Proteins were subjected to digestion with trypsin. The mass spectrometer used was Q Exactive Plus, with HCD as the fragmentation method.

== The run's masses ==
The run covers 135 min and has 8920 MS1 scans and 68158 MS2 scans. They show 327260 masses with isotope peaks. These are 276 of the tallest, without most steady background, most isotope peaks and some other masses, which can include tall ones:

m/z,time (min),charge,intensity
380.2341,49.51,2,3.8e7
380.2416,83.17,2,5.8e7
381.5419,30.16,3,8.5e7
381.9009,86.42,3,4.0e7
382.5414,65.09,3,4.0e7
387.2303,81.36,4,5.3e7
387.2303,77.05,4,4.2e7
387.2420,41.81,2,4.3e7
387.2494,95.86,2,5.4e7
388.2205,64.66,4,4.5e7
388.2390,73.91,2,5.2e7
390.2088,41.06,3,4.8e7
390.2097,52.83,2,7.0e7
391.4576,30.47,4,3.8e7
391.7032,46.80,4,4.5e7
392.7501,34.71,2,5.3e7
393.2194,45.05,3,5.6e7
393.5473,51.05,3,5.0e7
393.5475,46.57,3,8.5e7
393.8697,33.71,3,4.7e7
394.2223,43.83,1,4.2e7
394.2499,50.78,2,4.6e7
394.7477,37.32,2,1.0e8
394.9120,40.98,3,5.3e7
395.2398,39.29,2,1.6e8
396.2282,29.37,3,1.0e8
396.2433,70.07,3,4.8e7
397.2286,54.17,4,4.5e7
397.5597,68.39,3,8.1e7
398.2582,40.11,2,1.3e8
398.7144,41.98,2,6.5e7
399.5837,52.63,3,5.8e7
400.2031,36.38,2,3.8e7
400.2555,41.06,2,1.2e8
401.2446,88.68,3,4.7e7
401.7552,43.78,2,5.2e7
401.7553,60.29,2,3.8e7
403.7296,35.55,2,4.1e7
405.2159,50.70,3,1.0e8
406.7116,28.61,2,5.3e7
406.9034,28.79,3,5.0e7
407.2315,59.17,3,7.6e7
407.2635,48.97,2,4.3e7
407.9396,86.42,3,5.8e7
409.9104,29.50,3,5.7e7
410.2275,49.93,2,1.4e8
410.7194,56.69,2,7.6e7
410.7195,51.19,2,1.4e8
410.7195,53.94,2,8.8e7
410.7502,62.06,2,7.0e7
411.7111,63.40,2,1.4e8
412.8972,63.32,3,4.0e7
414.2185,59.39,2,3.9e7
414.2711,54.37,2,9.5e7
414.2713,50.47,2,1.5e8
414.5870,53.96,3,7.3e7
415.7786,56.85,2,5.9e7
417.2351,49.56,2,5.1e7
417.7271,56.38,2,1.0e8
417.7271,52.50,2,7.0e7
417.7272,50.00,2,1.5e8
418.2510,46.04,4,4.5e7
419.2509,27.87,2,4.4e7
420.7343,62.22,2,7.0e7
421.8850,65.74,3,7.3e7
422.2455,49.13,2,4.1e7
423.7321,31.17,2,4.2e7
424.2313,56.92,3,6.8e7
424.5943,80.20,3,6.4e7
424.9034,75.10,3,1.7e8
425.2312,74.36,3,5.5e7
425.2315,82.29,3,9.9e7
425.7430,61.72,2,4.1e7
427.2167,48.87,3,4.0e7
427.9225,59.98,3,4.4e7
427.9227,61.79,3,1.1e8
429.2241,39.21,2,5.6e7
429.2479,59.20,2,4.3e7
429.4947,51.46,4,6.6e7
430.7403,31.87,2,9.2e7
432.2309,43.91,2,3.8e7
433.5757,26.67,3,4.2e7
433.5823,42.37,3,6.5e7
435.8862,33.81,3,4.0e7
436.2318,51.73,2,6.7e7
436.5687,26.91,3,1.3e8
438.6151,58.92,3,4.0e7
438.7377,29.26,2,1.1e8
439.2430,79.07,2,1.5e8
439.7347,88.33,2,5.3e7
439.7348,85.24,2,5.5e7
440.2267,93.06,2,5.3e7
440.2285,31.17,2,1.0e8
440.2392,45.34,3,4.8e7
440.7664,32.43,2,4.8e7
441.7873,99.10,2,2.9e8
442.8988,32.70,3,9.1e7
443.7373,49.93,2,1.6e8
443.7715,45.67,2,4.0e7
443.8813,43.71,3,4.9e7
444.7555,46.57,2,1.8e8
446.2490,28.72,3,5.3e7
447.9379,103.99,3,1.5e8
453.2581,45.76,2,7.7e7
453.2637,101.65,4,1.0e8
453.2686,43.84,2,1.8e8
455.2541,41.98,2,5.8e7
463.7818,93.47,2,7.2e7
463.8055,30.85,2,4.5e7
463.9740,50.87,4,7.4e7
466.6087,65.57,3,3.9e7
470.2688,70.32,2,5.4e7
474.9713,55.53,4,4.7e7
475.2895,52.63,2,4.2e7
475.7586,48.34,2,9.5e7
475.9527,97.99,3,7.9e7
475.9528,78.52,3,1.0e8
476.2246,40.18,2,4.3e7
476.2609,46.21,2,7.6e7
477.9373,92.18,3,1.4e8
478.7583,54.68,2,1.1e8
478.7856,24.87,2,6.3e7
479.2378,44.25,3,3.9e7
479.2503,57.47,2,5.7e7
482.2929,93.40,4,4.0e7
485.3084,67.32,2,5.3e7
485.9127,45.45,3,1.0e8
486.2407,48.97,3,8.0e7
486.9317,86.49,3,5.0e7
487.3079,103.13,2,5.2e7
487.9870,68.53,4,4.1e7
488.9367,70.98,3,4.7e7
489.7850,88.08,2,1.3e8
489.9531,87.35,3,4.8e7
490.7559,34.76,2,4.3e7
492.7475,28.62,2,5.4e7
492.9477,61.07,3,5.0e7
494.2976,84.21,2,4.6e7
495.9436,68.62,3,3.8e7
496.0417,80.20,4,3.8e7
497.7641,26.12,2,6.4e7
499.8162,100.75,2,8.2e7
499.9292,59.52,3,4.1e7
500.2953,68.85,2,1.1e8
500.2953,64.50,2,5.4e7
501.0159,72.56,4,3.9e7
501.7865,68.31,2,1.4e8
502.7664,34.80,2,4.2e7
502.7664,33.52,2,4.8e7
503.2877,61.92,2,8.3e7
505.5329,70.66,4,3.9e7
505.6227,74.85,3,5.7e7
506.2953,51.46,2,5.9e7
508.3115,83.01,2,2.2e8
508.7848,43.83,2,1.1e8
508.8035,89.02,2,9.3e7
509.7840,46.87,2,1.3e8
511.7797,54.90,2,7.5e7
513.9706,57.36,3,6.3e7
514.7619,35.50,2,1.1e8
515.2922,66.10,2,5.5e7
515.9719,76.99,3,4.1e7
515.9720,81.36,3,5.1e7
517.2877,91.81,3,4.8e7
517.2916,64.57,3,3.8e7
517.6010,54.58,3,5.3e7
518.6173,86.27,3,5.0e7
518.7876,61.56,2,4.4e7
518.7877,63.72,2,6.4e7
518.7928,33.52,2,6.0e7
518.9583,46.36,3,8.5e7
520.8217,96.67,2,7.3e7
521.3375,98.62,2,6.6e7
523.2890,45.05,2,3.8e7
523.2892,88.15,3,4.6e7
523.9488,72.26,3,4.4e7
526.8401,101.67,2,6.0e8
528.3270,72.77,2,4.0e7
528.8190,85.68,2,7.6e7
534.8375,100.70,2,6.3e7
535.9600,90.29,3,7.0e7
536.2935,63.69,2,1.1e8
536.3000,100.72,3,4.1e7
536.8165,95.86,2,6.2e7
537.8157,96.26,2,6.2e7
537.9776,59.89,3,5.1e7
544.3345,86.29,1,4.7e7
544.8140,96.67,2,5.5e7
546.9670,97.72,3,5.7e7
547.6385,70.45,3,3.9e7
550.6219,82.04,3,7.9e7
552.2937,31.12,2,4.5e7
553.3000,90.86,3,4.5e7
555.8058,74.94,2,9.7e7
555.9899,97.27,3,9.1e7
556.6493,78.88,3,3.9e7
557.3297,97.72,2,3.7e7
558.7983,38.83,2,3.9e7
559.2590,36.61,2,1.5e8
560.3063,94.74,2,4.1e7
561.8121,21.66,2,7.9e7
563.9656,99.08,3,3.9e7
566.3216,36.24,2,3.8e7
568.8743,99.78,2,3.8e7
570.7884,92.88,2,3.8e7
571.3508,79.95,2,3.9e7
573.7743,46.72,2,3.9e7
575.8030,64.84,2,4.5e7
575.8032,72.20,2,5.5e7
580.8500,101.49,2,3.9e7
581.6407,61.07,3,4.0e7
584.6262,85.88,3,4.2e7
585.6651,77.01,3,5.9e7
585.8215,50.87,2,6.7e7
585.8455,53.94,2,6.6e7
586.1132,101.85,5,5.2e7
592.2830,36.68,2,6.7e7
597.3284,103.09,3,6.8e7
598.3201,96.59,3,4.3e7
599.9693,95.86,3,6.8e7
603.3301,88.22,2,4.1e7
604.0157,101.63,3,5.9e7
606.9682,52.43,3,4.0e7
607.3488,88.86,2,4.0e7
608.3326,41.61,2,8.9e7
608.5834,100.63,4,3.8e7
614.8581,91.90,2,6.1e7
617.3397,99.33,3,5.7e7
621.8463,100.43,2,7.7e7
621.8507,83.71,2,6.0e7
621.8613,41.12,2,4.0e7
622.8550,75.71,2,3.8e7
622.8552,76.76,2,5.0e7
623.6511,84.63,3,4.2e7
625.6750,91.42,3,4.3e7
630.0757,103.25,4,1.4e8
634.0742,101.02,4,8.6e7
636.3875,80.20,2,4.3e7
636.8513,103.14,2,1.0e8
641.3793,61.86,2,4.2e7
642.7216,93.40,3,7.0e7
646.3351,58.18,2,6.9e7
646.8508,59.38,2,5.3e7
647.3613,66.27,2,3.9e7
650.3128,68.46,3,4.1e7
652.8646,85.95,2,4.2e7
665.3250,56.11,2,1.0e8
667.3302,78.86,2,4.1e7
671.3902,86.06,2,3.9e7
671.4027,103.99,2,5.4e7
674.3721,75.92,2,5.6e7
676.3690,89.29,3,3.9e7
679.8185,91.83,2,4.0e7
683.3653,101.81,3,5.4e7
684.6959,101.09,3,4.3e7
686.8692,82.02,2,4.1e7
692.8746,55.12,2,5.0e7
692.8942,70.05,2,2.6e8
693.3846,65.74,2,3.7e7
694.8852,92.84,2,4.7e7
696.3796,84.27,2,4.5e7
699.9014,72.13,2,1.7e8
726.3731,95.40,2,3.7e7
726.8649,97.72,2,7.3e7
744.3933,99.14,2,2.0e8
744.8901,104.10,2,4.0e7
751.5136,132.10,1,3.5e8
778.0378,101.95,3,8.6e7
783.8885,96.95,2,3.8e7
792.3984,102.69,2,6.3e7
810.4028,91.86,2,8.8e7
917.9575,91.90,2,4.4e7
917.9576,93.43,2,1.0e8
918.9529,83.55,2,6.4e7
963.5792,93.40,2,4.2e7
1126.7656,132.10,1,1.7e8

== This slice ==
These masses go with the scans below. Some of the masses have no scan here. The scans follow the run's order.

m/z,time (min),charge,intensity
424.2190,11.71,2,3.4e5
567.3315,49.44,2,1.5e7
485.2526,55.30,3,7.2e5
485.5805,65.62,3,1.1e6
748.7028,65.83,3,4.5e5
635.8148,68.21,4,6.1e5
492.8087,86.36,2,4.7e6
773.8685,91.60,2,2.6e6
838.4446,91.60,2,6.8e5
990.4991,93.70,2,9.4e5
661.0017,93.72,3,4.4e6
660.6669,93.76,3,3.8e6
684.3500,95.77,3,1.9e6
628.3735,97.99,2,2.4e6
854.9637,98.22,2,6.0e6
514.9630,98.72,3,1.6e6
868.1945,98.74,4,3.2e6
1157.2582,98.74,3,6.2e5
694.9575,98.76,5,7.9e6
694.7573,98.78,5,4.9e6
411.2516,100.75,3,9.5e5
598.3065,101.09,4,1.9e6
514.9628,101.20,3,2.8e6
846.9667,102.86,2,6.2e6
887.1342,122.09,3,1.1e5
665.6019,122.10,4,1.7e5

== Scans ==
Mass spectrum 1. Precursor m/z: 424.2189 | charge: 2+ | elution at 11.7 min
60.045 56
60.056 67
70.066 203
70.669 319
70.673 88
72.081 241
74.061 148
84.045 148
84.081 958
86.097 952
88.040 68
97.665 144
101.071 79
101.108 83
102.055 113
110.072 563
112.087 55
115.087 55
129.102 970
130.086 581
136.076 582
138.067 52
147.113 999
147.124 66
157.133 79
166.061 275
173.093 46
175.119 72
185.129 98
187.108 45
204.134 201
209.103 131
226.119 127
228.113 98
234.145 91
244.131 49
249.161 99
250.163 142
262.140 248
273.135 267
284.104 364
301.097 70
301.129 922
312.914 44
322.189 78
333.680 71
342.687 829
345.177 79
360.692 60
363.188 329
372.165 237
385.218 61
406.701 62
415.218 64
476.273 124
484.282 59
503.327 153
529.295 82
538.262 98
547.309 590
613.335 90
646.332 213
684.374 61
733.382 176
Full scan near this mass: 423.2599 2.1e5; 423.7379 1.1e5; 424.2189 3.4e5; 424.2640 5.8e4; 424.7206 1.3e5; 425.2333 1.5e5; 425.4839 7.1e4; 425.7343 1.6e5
Matches:
- YHAITDK [99%]
Identified fragments:
  147.11 y1
  129.10 y1-18
  84.08 imm. K-17
  86.10 imm. L/I
  301.13 b2
  342.69 y6(2+)
  547.31 y5
  136.08 imm. Y
  130.09 y1-17
  110.07 imm. H
  363.19 y3
  273.14 a2
  262.14 y2
  372.17 b3
  74.06 imm. T
  209.10 internal-HA
  476.27 y4
  185.13 internal-AI
  101.11 imm. K
  529.30 y5-18
  157.13 internal-AI-28
  345.18 y3-18
  322.19 internal-HAI
  333.68 y6-18(2+)
  88.04 imm. D
  415.22 precursor-18(2+)
  684.37 y6
  244.13 y2-18

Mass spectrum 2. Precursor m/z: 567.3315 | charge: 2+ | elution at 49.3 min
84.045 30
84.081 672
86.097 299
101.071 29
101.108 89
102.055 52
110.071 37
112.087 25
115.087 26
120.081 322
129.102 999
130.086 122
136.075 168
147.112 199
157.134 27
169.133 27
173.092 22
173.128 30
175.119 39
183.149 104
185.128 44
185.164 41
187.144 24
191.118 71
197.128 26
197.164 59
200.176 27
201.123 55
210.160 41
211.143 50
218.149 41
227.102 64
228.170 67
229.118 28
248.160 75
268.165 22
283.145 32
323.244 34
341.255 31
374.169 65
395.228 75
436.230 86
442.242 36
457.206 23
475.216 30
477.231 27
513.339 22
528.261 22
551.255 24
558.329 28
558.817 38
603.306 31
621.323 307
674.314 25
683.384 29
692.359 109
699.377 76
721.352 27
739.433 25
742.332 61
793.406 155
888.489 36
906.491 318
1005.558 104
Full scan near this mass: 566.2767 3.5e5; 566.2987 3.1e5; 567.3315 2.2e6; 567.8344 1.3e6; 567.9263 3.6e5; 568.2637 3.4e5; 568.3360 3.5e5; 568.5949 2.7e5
Matches:
- KVLTAPEFTK [99%]
Identified fragments:
  129.10 y1-18
  84.08 imm. K-17
  120.08 imm. F
  906.49 y8
  621.32 y5
  86.10 imm. L/I
  147.11 y1
  793.41 y7
  130.09 y1-17
  692.36 y6
  1005.56 y9
  101.11 a1
  248.16 y2
  395.23 y3
  228.17 b2
  374.17 internal-PEF
  227.10 internal-PE
  102.06 imm. E
  211.14 b2-17
  210.16 b2-18
  558.82 precursor-17(2+)
  323.24 b3-18
  603.31 y5-18
  341.26 b3
  475.22 internal-PEFT
  84.05 imm. E-18
  558.33 precursor-18(2+)
  200.18 a2
  739.43 b7
  173.09 internal-TA
  513.34 b5

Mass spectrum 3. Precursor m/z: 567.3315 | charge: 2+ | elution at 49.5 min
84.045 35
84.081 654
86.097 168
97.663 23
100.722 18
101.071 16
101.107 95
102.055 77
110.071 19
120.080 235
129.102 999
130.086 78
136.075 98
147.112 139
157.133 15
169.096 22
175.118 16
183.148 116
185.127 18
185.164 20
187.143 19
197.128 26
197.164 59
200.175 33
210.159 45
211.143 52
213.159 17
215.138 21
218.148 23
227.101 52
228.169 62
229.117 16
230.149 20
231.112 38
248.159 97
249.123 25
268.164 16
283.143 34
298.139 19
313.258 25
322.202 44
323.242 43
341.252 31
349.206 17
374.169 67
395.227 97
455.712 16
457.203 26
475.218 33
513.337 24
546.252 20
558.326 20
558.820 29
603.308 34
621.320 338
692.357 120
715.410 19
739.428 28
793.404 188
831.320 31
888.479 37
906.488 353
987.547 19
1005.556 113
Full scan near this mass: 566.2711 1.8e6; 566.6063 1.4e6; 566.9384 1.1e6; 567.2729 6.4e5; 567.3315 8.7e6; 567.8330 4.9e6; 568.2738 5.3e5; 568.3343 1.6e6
The same precursor as scan 2 and at about the same time. Recurring here: that scan's y1, y2, y3, y5, y6, y7, y8 and y9.
Matches:
- KVLTAPEFTK [99%]
Identified fragments:
  129.10 y1-18
  84.08 imm. K-17
  906.49 y8
  621.32 y5
  120.08 imm. F
  793.40 y7
  86.10 imm. L/I
  147.11 y1
  692.36 y6
  1005.56 y9
  248.16 y2
  395.23 y3
  101.11 a1
  130.09 y1-17
  102.06 imm. E
  374.17 internal-PEF
  228.17 b2
  211.14 b2-17
  227.10 internal-PE
  210.16 b2-18
  323.24 b3-18
  231.11 internal-FT-18
  888.48 y8-18
  84.05 imm. E-18
  603.31 y5-18
  475.22 internal-PEFT
  200.18 a2
  341.25 b3
  558.82 precursor-17(2+)
  739.43 b7
  197.13 internal-LT-18
  249.12 internal-FT
  313.26 a3
  513.34 b5
  169.10 internal-AP
  215.14 internal-LT
  185.16 internal-VL-28
  558.33 precursor-18(2+)
  230.15 y2-18
  987.55 b9
  298.14 internal-APE
  187.14 internal-LT-28
  213.16 internal-VL

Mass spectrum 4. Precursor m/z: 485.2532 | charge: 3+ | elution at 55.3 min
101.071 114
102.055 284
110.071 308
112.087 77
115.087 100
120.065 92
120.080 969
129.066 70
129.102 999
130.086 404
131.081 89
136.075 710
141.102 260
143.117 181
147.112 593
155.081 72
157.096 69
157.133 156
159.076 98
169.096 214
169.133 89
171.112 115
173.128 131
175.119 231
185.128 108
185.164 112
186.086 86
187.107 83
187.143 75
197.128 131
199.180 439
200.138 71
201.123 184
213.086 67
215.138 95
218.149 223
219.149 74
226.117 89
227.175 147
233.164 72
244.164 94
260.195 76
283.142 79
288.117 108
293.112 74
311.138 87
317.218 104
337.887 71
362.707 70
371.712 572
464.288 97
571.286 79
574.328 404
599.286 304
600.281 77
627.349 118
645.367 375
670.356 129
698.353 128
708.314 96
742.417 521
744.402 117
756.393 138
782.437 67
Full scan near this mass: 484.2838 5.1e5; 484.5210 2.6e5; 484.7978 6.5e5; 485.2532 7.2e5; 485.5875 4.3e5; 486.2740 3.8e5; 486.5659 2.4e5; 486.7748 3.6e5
Matches:
- NAREAGVEYFVAK [99%]
Identified fragments:
  129.10 y1-18
  120.08 imm. F
  136.08 imm. Y
  147.11 y1
  130.09 y1-17
  599.29 b6
  102.06 imm. E
  218.15 y2
  201.12 y2-17
  756.39 y6
  670.36 y12(2+)
  698.35 b7
  627.35 y5
  317.22 y3
  464.29 y4
  186.09 b2
  112.09 imm. R-17
  200.14 y2-18

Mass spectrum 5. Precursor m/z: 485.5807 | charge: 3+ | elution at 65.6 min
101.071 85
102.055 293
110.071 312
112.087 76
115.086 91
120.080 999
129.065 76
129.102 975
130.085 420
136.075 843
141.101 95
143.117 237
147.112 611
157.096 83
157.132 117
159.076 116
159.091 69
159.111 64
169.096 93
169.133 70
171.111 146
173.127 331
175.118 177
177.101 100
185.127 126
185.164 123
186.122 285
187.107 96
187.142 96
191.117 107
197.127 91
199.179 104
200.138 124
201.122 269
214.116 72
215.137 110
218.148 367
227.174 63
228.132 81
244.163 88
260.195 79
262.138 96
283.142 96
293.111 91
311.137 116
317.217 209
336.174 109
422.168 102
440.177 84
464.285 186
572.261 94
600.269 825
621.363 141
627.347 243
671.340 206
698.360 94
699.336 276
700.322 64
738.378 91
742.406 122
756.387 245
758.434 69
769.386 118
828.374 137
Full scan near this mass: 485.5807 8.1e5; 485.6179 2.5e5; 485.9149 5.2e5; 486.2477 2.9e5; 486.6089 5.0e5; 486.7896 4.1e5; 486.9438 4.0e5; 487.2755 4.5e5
Against scan 4, this peptide measures about 0.98 Da heavier. Shared peaks include scan 4's y1, y2, y3, y4, y5 and y6. Shifted by that mass: scan 4's b6 to 600.27, b7 to 699.34.
Matches:
- N(deam)AREAGVEYFVAK [95%]
Identified fragments:
  120.08 imm. F
  129.10 y1-18
  136.08 imm. Y
  600.27 b6
  147.11 y1
  130.09 y1-17
  218.15 y2
  102.06 imm. E
  699.34 b7
  201.12 y2-17
  756.39 y6
  627.35 y5
  143.12 internal-VA-28
  317.22 y3
  671.34 a7
  464.29 y4
  171.11 internal-VA
  828.37 b8
  200.14 y2-18
  159.08 a2
  311.14 internal-YF
  422.17 internal-EYF-18
  283.14 internal-YF-28
  738.38 y6-18
  293.11 internal-EY
  101.07 internal-AG-28
  440.18 internal-EYF
  157.10 internal-GV
  228.13 internal-AGV
  129.07 internal-AG
  112.09 imm. R-17
  159.11 y3(2+)

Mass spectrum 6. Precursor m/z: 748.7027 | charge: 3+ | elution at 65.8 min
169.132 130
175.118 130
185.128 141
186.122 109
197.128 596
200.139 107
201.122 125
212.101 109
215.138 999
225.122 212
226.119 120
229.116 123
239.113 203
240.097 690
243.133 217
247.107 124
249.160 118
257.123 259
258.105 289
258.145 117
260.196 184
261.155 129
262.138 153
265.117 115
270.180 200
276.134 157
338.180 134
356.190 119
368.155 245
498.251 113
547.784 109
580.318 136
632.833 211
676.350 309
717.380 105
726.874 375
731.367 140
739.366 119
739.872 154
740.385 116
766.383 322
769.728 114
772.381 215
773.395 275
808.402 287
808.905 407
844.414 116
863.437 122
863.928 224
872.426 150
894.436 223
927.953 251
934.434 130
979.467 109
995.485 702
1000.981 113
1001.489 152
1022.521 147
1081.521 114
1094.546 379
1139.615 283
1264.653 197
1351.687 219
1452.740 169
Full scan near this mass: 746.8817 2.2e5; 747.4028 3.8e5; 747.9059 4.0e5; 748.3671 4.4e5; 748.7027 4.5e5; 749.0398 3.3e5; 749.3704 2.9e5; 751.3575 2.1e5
Matches:
- EIEQQYTSGLVTQGERYNK as its M+1 isotope [99%]
Identified fragments:
  215.14 a2
  995.49 y8
  240.10 internal-EQ-18
  808.91 y14(2+) 13C
  1094.55 y9
  726.87 y13(2+)
  766.38 y6
  676.35 y12(2+)
  258.11 internal-EQ
  808.40 y14(2+)
  257.12 internal-QQ
  927.95 y16-17(2+)
  863.93 y15-17(2+)
  894.44 y7
  1351.69 y12
  243.13 b2
  225.12 b2-18
  632.83 y11(2+)
  270.18 internal-GLV
  1264.65 y11
  1452.74 y13
  1001.49 y17(2+) 13C
  872.43 y15(2+)
  580.32 y4
  261.16 y2
  201.12 internal-VT
  247.11 internal-YT-18
  863.44 y15-18(2+)
  258.15 internal-SGL
  265.12 internal-YT
  1000.98 y17(2+)
  498.25 y8(2+)
  547.78 y9(2+)

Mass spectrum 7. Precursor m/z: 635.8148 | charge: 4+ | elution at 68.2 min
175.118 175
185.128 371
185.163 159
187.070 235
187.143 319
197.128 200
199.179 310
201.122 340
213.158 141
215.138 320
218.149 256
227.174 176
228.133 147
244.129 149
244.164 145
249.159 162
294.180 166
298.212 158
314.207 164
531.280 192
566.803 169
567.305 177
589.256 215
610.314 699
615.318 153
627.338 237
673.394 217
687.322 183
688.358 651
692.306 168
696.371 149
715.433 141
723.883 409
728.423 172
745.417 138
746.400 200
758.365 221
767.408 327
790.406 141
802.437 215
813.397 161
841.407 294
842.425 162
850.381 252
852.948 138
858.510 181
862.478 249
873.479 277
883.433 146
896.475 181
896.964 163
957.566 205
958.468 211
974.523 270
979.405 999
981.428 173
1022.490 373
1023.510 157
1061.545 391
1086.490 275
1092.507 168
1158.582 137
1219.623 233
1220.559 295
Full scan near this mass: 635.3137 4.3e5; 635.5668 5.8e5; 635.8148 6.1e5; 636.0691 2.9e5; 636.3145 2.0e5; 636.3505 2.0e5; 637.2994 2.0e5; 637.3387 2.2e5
Matches:
- ASEFRSGDELAGVSASTAEERVAAK as its M+2 isotope [99%]
Identified fragments:
  979.41 b9
  610.31 y12(2+)
  688.36 y14(2+)
  723.88 y15(2+)
  1061.55 y10
  201.12 y2-17
  1220.56 b12
  873.48 y8
  974.52 y9
  218.15 y2
  1219.62 y12
  673.39 y6
  802.44 y7
  531.28 y10(2+)
  567.31 y11(2+) 13C
  566.80 y11(2+)
  244.13 internal-GVS
  228.13 internal-AGV

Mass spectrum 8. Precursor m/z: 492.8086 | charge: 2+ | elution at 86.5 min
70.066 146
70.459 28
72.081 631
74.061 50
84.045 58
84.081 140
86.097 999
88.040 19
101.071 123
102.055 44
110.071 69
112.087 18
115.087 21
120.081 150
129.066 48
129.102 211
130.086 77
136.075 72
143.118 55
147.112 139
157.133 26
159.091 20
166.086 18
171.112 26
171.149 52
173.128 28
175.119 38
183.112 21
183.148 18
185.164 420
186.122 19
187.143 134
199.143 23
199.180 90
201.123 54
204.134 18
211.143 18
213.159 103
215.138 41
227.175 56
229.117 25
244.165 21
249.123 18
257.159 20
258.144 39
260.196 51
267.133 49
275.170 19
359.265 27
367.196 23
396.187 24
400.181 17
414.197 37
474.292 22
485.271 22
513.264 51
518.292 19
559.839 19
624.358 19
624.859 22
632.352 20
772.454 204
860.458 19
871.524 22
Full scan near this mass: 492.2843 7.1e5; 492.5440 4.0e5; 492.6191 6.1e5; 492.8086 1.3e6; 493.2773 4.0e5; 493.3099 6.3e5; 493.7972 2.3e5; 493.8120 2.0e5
Matches:
- LVGGALDVLK [98%]
Identified fragments:
  86.10 imm. L/I
  72.08 imm. V
  185.16 a2
  129.10 y1-18
  772.45 y8
  84.08 imm. K-17
  147.11 y1
  101.07 internal-GA-28
  213.16 b2
  130.09 y1-17
  201.12 internal-LD-28
  260.20 y2
  129.07 internal-GA
  359.27 y3
  229.12 internal-LD
  474.29 y4
  871.52 y9
  88.04 imm. D

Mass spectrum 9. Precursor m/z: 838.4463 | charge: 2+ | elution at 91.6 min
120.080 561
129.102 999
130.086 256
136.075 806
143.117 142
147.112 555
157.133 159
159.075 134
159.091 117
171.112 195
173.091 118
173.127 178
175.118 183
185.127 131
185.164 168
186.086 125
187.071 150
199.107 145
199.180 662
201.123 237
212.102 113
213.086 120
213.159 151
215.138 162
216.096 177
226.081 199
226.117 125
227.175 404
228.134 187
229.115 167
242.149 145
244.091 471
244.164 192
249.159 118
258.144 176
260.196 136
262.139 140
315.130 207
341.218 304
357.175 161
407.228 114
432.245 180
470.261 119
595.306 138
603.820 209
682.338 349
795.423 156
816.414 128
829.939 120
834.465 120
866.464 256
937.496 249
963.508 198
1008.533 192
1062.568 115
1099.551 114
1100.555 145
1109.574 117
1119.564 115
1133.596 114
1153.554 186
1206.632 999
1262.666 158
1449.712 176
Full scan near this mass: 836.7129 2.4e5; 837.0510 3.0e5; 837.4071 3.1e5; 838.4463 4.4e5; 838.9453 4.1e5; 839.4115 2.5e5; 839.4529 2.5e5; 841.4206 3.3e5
Matches:
- IINEPTAAALSYGLDK [99%]
Identified fragments:
  129.10 y1-18
  1206.63 y12
  136.08 imm. Y
  199.18 a2
  147.11 y1
  244.09 internal-NE
  227.18 b2
  682.34 y6
  341.22 b3
  866.46 y8
  130.09 y1-17
  937.50 y9
  201.12 internal-LS
  603.82 y12(2+)
  226.08 internal-NE-18
  171.11 internal-GL
  1008.53 y10
  228.13 internal-IN
  432.25 y4
  173.13 internal-LS-28
  216.10 internal-NE-28
  1449.71 y14
  229.12 internal-LD
  357.18 internal-INE
  157.13 internal-AL-28
  795.42 y7
  199.11 internal-PT
  143.12 internal-GL-28
  262.14 y2
  595.31 y5
  185.13 internal-AL
  829.94 precursor-17(2+)
  470.26 b4
  173.09 internal-TA
  1109.57 y11
Likely interfering peptide: AGGEVEAVEGVTGLYPK/2 at m/z 838.43, with b3 186.09, y2 244.16, b4 315.13, y3 407.23, y8 834.47, y9 963.51, y12 1262.67

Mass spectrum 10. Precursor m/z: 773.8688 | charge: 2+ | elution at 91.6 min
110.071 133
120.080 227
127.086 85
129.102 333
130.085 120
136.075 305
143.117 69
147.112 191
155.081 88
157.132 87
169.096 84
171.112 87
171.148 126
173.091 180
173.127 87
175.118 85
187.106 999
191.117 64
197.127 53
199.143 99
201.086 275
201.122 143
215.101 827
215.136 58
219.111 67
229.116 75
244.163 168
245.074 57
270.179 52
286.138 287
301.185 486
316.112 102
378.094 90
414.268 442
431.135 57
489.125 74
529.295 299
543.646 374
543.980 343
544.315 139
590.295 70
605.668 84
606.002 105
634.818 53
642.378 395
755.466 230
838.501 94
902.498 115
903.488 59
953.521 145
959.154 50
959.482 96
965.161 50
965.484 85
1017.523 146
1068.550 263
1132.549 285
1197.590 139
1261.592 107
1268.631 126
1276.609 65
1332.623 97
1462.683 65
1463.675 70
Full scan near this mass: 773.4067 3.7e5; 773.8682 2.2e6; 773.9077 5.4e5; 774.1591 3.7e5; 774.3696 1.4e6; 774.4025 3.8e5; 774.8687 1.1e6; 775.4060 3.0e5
Matches:
- DVAEDDM(ox)ILDIGPK [99%]
Identified fragments:
  187.11 a2
  215.10 b2
  301.19 y3
  414.27 y4
  642.38 y6
  129.10 y1-18
  529.30 y5
  286.14 b3
  1132.55 y10
  201.09 internal-AE
  1068.55 y10-64
  755.47 y7
  147.11 y1
  173.09 internal-AE-28
  244.16 y2
  1017.52 y9
  953.52 y9-64
  201.12 internal-LD-28
  1197.59 y11-64
  1268.63 y12-64
  130.09 y1-17
  902.50 y8
  1261.59 y11
  316.11 internal-AED
  1332.62 y12
  838.50 y8-64
  378.09 internal-DDM(ox)
  155.08 internal-GP
  171.11 internal-VA
  127.09 internal-GP-28
  229.12 internal-LD
  143.12 internal-VA-28
  431.14 internal-AEDD
  245.07 internal-ED

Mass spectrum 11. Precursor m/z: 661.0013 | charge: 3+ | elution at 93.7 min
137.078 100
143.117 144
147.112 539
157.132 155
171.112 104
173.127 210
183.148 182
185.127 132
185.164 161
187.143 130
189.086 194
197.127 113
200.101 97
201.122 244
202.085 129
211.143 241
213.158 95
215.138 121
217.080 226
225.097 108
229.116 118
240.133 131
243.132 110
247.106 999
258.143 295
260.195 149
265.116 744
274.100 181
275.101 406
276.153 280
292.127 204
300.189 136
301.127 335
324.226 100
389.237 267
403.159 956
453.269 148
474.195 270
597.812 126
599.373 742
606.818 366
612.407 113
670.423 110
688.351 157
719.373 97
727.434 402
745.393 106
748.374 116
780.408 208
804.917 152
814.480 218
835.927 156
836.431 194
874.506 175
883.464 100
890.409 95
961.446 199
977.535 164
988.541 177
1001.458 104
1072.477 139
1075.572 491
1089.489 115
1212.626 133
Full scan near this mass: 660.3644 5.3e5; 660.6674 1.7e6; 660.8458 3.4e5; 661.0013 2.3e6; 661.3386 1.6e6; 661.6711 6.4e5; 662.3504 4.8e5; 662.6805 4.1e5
Matches:
- EYQALYHSNFGAPLLEK as its M+1 isotope [99%]
Identified fragments:
  403.16 b3-18
  265.12 a2
  599.37 y5
  147.11 y1
  1075.57 y10
  275.10 b2-18
  727.43 y7
  606.82 y11(2+)
  301.13 internal-YH
  258.14 y2-18
  276.15 y2
  474.20 b4-18
  389.24 y3
  211.14 internal-PL
  780.41 y14(2+)
  292.13 internal-YQ
  836.43 y15-17(2+) 13C
  183.15 internal-PL-28
  988.54 y9
  874.51 y8
  688.35 y12(2+)
  835.93 y15-17(2+)
  157.13 internal-AL-28
  453.27 internal-PLLE
  300.19 y5(2+)
  1212.63 y11
  185.13 internal-AL
  597.81 y11-18(2+)
  215.14 internal-LE-28
  243.13 internal-LE
  225.10 internal-HS
  324.23 internal-PLL
  200.10 internal-QA

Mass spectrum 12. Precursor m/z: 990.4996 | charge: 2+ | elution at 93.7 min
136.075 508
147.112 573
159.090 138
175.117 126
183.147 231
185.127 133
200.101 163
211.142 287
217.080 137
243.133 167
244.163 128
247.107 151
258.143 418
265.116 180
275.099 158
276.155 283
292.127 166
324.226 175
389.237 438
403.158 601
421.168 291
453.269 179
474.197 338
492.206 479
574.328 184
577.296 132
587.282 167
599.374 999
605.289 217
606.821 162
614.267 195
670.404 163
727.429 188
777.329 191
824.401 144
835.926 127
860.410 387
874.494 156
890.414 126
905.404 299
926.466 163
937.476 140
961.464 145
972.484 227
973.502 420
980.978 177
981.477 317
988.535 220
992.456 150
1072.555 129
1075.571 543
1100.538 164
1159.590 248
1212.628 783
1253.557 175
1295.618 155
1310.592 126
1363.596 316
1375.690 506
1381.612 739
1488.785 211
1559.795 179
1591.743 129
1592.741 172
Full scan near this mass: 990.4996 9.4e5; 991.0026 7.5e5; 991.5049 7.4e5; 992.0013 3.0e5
Matches:
- EYQALYHSNFGAPLLEK [99%]
Identified fragments:
  599.37 y5
  1212.63 y11
  1381.61 b12
  403.16 b3-18
  147.11 y1
  1075.57 y10
  136.08 imm. Y
  1375.69 y12
  492.21 b4
  389.24 y3
  258.14 y2-18
  474.20 b4-18
  981.48 precursor-18(2+)
  1363.60 b12-18
  905.40 b7
  421.17 b3
  211.14 internal-PL
  276.16 y2
  183.15 internal-PL-28
  988.54 y9
  605.29 b5
  1488.79 y13
  727.43 y7
  265.12 a2
  1559.80 y14
  453.27 internal-PLLE
  324.23 internal-PLL
  1253.56 b10
  1592.74 b14 13C
  243.13 internal-LE
  587.28 b5-18
  292.13 internal-YQ
  670.40 y6
  200.10 internal-QA
  606.82 y11(2+)
  275.10 b2-18
  874.49 y8
  992.46 b8
  185.13 internal-AL
  577.30 a5
  1591.74 b14
  835.93 y15-17(2+)
  1310.59 b11

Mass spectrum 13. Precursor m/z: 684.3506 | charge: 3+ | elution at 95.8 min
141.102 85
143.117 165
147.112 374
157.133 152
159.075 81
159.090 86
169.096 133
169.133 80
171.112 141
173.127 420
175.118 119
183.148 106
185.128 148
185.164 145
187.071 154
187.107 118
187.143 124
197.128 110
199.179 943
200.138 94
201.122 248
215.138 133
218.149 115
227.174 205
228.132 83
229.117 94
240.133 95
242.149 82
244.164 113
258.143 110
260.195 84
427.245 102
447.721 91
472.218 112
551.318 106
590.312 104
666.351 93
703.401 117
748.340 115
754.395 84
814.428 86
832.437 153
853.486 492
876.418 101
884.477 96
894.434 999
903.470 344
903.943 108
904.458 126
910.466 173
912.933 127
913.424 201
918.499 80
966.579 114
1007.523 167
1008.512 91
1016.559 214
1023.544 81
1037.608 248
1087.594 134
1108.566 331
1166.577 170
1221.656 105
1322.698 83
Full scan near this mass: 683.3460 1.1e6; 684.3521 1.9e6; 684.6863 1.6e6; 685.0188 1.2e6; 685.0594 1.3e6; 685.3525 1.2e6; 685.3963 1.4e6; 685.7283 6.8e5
Matches:
- LIGGGESDTITIPMDKFEK [99%]
Identified fragments:
  894.43 y7
  199.18 a2
  147.11 y1
  1108.57 y9
  227.17 b2
  1007.52 y8
  912.93 y17(2+)
  472.22 internal-PMDK
  258.14 y2-18
  551.32 y4
  1221.66 y10
  876.42 y7-18
  666.35 y5
  447.72 y7(2+)
  1322.70 y11
  228.13 internal-IGG

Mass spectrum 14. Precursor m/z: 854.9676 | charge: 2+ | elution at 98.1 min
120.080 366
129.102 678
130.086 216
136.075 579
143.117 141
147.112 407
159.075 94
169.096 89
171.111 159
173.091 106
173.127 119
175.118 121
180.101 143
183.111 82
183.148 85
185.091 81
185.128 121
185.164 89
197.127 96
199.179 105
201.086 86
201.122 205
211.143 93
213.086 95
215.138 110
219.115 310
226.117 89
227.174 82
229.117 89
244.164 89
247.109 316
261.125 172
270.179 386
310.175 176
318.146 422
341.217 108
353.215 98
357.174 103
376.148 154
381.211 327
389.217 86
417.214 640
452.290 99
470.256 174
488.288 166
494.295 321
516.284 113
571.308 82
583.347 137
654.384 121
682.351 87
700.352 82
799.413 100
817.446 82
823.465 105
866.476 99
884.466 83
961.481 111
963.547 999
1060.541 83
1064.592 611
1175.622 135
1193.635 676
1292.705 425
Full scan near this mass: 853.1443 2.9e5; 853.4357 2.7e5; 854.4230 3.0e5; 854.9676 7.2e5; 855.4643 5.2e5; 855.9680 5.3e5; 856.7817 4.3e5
Matches:
- VGIM(ox)VETPSTAIIAYK [90%]
Identified fragments:
  963.55 y9
  129.10 a2
  1193.64 y11
  417.21 b4
  1064.59 y10
  136.08 imm. Y
  1292.71 y12
  318.15 internal-GIM(ox)
  147.11 y1
  270.18 b3
  381.21 y3
  494.30 y4
  247.11 internal-M(ox)V
  219.12 internal-M(ox)V-28
  130.09 y1-17
  201.12 internal-VE-28
  310.18 y2
  470.26 internal-PSTAI
  261.13 internal-IM(ox)
  488.29 a5
  171.11 internal-GI
  376.15 internal-M(ox)VE
  143.12 internal-GI-28
  1175.62 y11-18
  185.13 internal-AI
  516.28 b5
  173.09 internal-TA
  199.18 internal-II-28
  357.17 internal-PSTA
  353.22 b4-64
  229.12 internal-VE
  389.22 a4
  227.17 internal-II
  185.09 internal-PS

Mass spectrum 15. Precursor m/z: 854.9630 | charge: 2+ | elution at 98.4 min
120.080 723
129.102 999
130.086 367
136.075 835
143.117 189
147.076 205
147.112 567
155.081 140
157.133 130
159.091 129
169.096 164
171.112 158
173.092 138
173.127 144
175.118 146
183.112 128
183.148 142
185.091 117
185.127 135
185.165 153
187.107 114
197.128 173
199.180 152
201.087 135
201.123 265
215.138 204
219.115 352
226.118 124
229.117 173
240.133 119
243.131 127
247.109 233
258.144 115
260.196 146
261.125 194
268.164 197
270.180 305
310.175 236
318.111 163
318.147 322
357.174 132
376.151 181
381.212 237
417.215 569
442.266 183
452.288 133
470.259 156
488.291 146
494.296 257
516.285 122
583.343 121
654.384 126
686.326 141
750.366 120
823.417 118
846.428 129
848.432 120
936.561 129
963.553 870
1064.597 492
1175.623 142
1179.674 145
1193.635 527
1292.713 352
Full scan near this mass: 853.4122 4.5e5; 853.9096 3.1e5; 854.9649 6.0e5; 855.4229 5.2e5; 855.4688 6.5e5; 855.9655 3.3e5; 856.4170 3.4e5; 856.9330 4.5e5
The same precursor as scan 14 and at about the same time. Recurring here: scan 14's y1, y2, y3, y4, y9, y10, y11 and y12.
Matches:
- VGIM(ox)VETPSTAIIAYK [99%]
Identified fragments:
  129.10 a2
  963.55 y9
  136.08 imm. Y
  417.22 b4
  147.11 y1
  1193.64 y11
  1064.60 y10
  130.09 y1-17
  1292.71 y12
  219.12 internal-M(ox)V-28
  318.15 internal-GIM(ox)
  270.18 b3
  201.12 internal-VE-28
  494.30 y4
  381.21 y3
  310.18 y2
  247.11 internal-M(ox)V
  261.13 internal-IM(ox)
  143.12 internal-GI-28
  376.15 internal-M(ox)VE
  229.12 internal-VE
  171.11 internal-GI
  470.26 internal-PSTAI
  488.29 a5
  1175.62 y11-18
  155.08 internal-TA-18
  173.09 internal-TA
  185.13 internal-AI
  452.29 b5-64
  357.17 internal-PSTA
  157.13 internal-AI-28
  516.29 b5
  583.34 internal-PSTAII
  185.09 internal-PS

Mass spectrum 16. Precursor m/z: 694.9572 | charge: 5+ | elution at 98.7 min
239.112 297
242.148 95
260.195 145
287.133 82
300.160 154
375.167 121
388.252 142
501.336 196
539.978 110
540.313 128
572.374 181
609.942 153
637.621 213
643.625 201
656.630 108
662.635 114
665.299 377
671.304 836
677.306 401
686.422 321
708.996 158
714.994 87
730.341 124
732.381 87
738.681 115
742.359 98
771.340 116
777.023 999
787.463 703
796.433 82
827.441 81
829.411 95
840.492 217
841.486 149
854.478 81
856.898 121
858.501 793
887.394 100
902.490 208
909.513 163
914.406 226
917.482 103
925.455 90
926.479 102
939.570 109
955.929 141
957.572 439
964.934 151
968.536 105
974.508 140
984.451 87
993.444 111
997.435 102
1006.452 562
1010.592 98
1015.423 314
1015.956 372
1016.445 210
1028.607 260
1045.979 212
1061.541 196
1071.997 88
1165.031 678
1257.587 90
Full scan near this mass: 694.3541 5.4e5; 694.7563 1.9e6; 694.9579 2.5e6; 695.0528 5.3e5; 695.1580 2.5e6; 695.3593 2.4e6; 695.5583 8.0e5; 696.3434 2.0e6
Matches:
- THGYTAVVSHRSGETEDTTIADIAVATNALQIK as its M+1 isotope [99%]
Identified fragments:
  777.02 b22(3+)
  858.50 y8
  787.46 y7
  1165.03 b22(2+)
  1006.45 b19-18(2+)
  957.57 y9
  677.31 b19(3+)
  686.42 y6
  239.11 b2
  1028.61 y10
  914.41 b17(2+)
  840.49 y8-18
  643.63 b18(3+)
  501.34 y4
  572.37 y5
  609.94 b17(3+)
  964.93 b18(2+)
  260.20 y2
  388.25 y3
  955.93 b18-18(2+)
  730.34 b7
  856.90 b16(2+)
  738.68 b21(3+)
  1010.59 y10-18
  242.15 internal-LQ
  829.41 b8
  1072.00 b20(2+)
  714.99 b20(3+)
  287.13 internal-ATN

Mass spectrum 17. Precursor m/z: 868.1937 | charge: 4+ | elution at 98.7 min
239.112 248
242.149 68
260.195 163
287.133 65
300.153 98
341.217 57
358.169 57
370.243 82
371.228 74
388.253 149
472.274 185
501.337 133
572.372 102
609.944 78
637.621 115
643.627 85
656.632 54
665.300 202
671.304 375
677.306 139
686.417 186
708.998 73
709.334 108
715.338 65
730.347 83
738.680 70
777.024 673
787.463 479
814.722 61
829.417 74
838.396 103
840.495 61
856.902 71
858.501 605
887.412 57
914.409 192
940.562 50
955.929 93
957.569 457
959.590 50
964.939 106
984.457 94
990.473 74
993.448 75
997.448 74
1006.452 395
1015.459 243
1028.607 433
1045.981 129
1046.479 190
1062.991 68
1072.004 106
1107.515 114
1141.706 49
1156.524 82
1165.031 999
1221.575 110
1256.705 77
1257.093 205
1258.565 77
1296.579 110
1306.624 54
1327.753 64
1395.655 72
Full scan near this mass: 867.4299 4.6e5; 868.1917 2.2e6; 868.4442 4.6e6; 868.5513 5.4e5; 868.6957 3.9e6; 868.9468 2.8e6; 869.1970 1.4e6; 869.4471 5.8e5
Matches:
- THGYTAVVSHRSGETEDTTIADIAVATNALQIK [99%]
Identified fragments:
  1165.03 b22(2+)
  777.02 b22(3+)
  858.50 y8
  787.46 y7
  957.57 y9
  1028.61 y10
  1006.45 b19-18(2+)
  239.11 b2
  1015.46 b19(2+)
  1257.09 b24(2+)
  914.41 b17(2+)
  686.42 y6
  260.20 y2
  388.25 y3
  677.31 b19(3+)
  501.34 y4
  1107.52 b21(2+)
  1221.58 b23(2+)
  964.94 b18(2+)
  1072.00 b20(2+)
  838.40 b24(3+)
  572.37 y5
  300.15 internal-IAD
  955.93 b18-18(2+)
  643.63 b18(3+)
  730.35 b7
  1156.52 b22-17(2+)
  370.24 y3-18
  609.94 b17(3+)
  1256.71 y12
  371.23 y3-17
  829.42 b8
  990.47 b29(3+)
  856.90 b16(2+)
  738.68 b21(3+)
  1062.99 b20-18(2+)
  242.15 internal-LQ
  287.13 internal-ATN
  1327.75 y13
  814.72 b23(3+)
  840.50 y8-18
  358.17 internal-ATNA
  1306.62 b25(2+)

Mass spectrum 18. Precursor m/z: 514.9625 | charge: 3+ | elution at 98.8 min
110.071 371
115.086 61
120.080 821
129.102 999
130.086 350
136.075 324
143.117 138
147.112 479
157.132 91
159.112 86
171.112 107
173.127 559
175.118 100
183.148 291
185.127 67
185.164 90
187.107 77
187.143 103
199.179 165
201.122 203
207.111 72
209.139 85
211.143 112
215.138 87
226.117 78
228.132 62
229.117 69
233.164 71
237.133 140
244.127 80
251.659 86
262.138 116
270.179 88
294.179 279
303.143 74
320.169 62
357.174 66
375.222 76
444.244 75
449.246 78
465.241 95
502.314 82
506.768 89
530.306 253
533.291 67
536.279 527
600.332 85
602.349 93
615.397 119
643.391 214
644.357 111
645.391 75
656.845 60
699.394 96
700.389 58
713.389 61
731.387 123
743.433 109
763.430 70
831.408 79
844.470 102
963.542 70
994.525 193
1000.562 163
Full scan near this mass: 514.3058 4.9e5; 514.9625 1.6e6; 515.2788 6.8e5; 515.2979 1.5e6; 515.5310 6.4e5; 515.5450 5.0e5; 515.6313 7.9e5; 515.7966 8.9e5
Matches:
- VSDKIGVIENLLDK [99%]
Identified fragments:
  129.10 y1-18
  147.11 y1
  130.09 y1-17
  1000.56 y9
  731.39 y6
  262.14 y2
  844.47 y7
  699.39 b7
  602.35 y5
  159.11 a2
  600.33 b6
  244.13 y2-18
  187.11 b2
  375.22 y3

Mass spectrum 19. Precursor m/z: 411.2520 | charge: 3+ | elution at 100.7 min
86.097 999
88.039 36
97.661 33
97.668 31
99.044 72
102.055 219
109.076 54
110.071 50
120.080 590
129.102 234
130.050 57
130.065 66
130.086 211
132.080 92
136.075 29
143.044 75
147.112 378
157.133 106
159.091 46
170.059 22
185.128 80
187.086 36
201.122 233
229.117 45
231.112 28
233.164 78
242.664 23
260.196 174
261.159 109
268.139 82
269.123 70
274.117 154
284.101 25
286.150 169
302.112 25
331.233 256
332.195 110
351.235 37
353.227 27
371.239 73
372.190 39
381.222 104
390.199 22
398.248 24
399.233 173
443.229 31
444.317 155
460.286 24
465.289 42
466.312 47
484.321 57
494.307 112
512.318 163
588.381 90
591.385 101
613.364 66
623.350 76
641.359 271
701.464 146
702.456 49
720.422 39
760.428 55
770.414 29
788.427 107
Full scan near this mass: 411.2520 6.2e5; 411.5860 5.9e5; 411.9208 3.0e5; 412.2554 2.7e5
Matches:
- ERILEFLAIK [99%]
Identified fragments:
  86.10 imm. L/I
  120.08 imm. F
  147.11 y1
  641.36 b5
  331.23 y3
  129.10 y1-18
  102.06 a1
  130.09 y1-17
  260.20 y2
  399.23 b3
  286.15 b2
  512.32 b4
  444.32 y4
  494.31 b4-18
  332.20 internal-FLA
  261.16 internal-FL
  788.43 b6
  157.13 internal-LA-28
  381.22 b3-18
  591.39 y5
  268.14 b2-18
  185.13 internal-LA
  233.16 internal-FL-28
  623.35 b5-18
  371.24 a3
  269.12 b2-17
  613.36 a5
  484.32 a4
  760.43 a6
  465.29 y8-17(2+)
  372.19 internal-LEF-18
  720.42 y6
  770.41 b6-18
  390.20 internal-LEF

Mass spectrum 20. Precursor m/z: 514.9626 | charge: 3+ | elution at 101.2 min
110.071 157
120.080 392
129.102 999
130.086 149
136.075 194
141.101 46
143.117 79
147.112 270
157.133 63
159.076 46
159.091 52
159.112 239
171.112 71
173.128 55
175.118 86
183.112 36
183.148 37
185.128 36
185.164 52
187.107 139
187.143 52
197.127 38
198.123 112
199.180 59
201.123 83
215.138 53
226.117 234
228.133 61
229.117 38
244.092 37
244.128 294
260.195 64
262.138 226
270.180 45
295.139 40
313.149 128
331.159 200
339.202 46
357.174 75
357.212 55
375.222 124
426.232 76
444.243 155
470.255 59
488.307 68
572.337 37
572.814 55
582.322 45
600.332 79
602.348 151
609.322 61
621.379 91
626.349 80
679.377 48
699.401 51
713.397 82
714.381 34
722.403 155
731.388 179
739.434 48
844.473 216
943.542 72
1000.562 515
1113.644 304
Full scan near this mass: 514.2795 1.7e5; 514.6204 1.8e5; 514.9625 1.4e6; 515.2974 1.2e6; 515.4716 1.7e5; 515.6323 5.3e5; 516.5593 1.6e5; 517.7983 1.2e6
The same precursor as scan 18, but 2 min later. The peaks in common include that scan's b7, y1, y2, y3, y5, y6, y7 and y9.
Matches:
- VSDKIGVIENLLDK [99%]
Identified fragments:
  129.10 y1-18
  1000.56 y9
  1113.64 y10
  244.13 y2-18
  147.11 y1
  159.11 a2
  262.14 y2
  844.47 y7
  331.16 internal-SDK
  731.39 y6
  722.40 y13(2+)
  444.24 internal-SDKI
  602.35 y5
  130.09 y1-17
  187.11 b2
  313.15 internal-SDK-18
  375.22 y3
  621.38 y11(2+)
  201.12 internal-LD-28
  713.40 y13-18(2+)
  143.12 internal-IG-28
  600.33 b6
  357.17 internal-IEN
  943.54 y8
  171.11 internal-IG
  488.31 y4
  228.13 internal-NL
  470.26 internal-IENL
  357.21 y3-18
  699.40 b7
  270.18 internal-IGV
  582.32 b6-18
  229.12 internal-LD
  244.09 internal-EN
  572.34 a6

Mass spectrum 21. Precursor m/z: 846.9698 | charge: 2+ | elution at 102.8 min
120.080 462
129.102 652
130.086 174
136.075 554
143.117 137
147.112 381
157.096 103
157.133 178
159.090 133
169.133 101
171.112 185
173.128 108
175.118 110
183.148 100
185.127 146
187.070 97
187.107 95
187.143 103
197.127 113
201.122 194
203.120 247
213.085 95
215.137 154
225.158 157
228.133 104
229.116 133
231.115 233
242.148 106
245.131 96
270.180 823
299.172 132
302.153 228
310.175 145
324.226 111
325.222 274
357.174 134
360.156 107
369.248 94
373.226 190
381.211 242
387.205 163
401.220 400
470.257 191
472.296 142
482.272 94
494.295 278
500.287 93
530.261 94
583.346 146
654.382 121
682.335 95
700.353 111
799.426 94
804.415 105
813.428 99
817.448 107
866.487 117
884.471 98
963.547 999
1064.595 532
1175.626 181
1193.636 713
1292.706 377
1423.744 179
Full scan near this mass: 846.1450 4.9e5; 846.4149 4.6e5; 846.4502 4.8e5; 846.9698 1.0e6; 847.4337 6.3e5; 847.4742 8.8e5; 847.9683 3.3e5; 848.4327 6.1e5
Against scan 15, the neutral mass is about 15.99 Da lighter. Shared peaks include that scan's y1, y2, y3, y4, y9, y10, y11 and y12. Moved by the same mass: that scan's b4 to 401.22, b5 to 500.29.
Matches:
- VGIMVETPSTAIIAYK [99%]
Identified fragments:
  963.55 y9
  270.18 b3
  1193.64 y11
  129.10 a2
  136.08 imm. Y
  1064.60 y10
  401.22 b4
  147.11 y1
  1292.71 y12
  494.30 y4
  203.12 internal-MV-28
  381.21 y3
  231.12 internal-MV
  302.15 internal-GIM
  201.12 internal-VE-28
  470.26 internal-PSTAI
  373.23 a4
  171.11 internal-GI
  1175.63 y11-18
  1423.74 y13
  157.13 internal-AI-28
  130.09 y1-17
  583.35 internal-PSTAII
  185.13 internal-AI
  310.18 y2
  472.30 a5
  143.12 internal-GI-28
  357.17 internal-PSTA
  229.12 internal-VE
  866.49 y8
  360.16 internal-MVE
  157.10 b2
  245.13 internal-IM
  369.25 internal-AIIA
  482.27 y9(2+)
  500.29 b5

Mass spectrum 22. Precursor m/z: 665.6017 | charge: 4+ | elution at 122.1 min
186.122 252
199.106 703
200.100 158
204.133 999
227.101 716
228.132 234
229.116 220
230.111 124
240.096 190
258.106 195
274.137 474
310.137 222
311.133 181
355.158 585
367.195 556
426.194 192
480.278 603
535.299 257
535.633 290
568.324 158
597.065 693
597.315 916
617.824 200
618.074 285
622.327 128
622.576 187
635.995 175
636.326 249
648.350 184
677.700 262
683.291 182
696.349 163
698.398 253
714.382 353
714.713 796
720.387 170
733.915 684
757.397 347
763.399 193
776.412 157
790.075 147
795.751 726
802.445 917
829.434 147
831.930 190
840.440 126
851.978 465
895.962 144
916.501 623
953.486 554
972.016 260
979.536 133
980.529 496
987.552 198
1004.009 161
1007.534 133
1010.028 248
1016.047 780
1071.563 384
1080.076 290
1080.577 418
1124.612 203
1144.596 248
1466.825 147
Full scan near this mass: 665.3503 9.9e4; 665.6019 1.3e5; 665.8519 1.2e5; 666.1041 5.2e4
Matches:
- TATPEQAQEVHAFIRGLLTDLYGK as its M+1 isotope [99%]
Identified fragments:
  204.13 y2
  802.45 y14(2+)
  597.32 y21(4+) 13C
  1016.05 y18(2+)
  795.75 y21(3+)
  227.10 internal-PE
  199.11 internal-TP
  597.07 y21(4+)
  733.92 y13(2+)
  916.50 y16(2+)
  480.28 y4
  355.16 internal-PEQ
  367.20 y3
  980.53 y17(2+)
  274.14 b3
  851.98 y15(2+)
  1080.58 y19(2+) 13C
  1071.56 y19-17(2+)
  1080.08 y19(2+)
  535.63 y14(3+) 13C
  677.70 y18(3+)
  972.02 y17-17(2+)
  535.30 y14(3+)
  698.40 y12(2+)
  186.12 y2-18
  1144.60 y20(2+)
  229.12 internal-EV
  258.11 internal-EQ
  763.40 y20(3+)
  426.19 internal-PEQA
  240.10 internal-EQ-18
  622.58 y22(4+) 13C
  683.29 internal-PEQAQE
  720.39 y19(3+)
  696.35 y6
  568.32 y10(2+)
  200.10 internal-QA
  1466.83 y13
  829.43 y22(3+)
  979.54 y9
  1007.53 y18-17(2+)
  622.33 y22(4+)
  230.11 internal-EQ-28

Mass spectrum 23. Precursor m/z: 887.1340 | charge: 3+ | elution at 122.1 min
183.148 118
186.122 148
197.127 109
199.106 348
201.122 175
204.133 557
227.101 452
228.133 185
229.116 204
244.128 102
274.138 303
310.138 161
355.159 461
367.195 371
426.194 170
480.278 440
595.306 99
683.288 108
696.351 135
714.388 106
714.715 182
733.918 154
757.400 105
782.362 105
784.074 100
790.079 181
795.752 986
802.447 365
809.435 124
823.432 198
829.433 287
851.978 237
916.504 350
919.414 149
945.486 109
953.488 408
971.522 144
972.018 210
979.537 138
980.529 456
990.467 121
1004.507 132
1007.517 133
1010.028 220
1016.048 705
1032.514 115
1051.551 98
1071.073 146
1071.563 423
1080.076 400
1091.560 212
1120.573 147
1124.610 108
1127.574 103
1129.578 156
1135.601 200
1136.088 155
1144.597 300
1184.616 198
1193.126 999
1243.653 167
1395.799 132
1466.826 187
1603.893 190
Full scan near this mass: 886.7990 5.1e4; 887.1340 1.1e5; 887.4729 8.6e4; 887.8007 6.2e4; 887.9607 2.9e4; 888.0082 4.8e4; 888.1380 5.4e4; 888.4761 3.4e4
Matches:
- TATPEQAQEVHAFIRGLLTDLYGK as its M+1 isotope [99%]
Identified fragments:
  1193.13 y21(2+)
  795.75 y21(3+)
  1016.05 y18(2+)
  204.13 y2
  355.16 internal-PEQ
  980.53 y17(2+)
  227.10 internal-PE
  480.28 y4
  1071.56 y19-17(2+)
  1080.08 y19(2+)
  367.20 y3
  802.45 y14(2+)
  916.50 y16(2+)
  199.11 internal-TP
  274.14 b3
  1144.60 y20(2+)
  829.43 y22(3+)
  851.98 y15(2+)
  972.02 y17-17(2+)
  229.12 internal-EV
  1135.60 y20-18(2+)
  1184.62 y21-17(2+)
  1603.89 y14
  1466.83 y13
  201.12 internal-EV-28
  426.19 internal-PEQA
  1243.65 y22(2+)
  1136.09 y20-17(2+)
  733.92 y13(2+)
  186.12 y2-18
  1071.07 y19-18(2+)
  971.52 y17-18(2+)
  979.54 y9
  696.35 y6
  1395.80 y12
  809.44 y7
  595.31 y5

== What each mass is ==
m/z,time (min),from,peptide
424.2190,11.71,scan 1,YHAITDK
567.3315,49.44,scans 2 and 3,KVLTAPEFTK
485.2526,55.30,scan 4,NAREAGVEYFVAK
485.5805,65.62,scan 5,N(deam)AREAGVEYFVAK
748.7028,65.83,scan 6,EIEQQYTSGLVTQGERYNK as its M+1 isotope
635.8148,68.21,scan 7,ASEFRSGDELAGVSASTAEERVAAK as its M+2 isotope
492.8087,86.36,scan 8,LVGGALDVLK
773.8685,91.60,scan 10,DVAEDDM(ox)ILDIGPK
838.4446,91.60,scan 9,IINEPTAAALSYGLDK
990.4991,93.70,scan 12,EYQALYHSNFGAPLLEK
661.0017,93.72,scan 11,EYQALYHSNFGAPLLEK as its M+1 isotope
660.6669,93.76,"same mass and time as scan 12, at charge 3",EYQALYHSNFGAPLLEK
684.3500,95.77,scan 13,LIGGGESDTITIPMDKFEK
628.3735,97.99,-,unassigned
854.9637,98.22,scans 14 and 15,VGIM(ox)VETPSTAIIAYK
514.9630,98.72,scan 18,VSDKIGVIENLLDK
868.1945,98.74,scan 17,THGYTAVVSHRSGETEDTTIADIAVATNALQIK
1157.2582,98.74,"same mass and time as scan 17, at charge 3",THGYTAVVSHRSGETEDTTIADIAVATNALQIK
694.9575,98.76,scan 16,THGYTAVVSHRSGETEDTTIADIAVATNALQIK as its M+1 isotope
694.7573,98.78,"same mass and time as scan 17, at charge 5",THGYTAVVSHRSGETEDTTIADIAVATNALQIK
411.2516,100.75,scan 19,ERILEFLAIK
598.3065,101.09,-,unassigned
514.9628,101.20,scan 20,VSDKIGVIENLLDK
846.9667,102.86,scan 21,VGIMVETPSTAIIAYK
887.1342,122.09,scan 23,TATPEQAQEVHAFIRGLLTDLYGK as its M+1 isotope
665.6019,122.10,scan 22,TATPEQAQEVHAFIRGLLTDLYGK as its M+1 isotope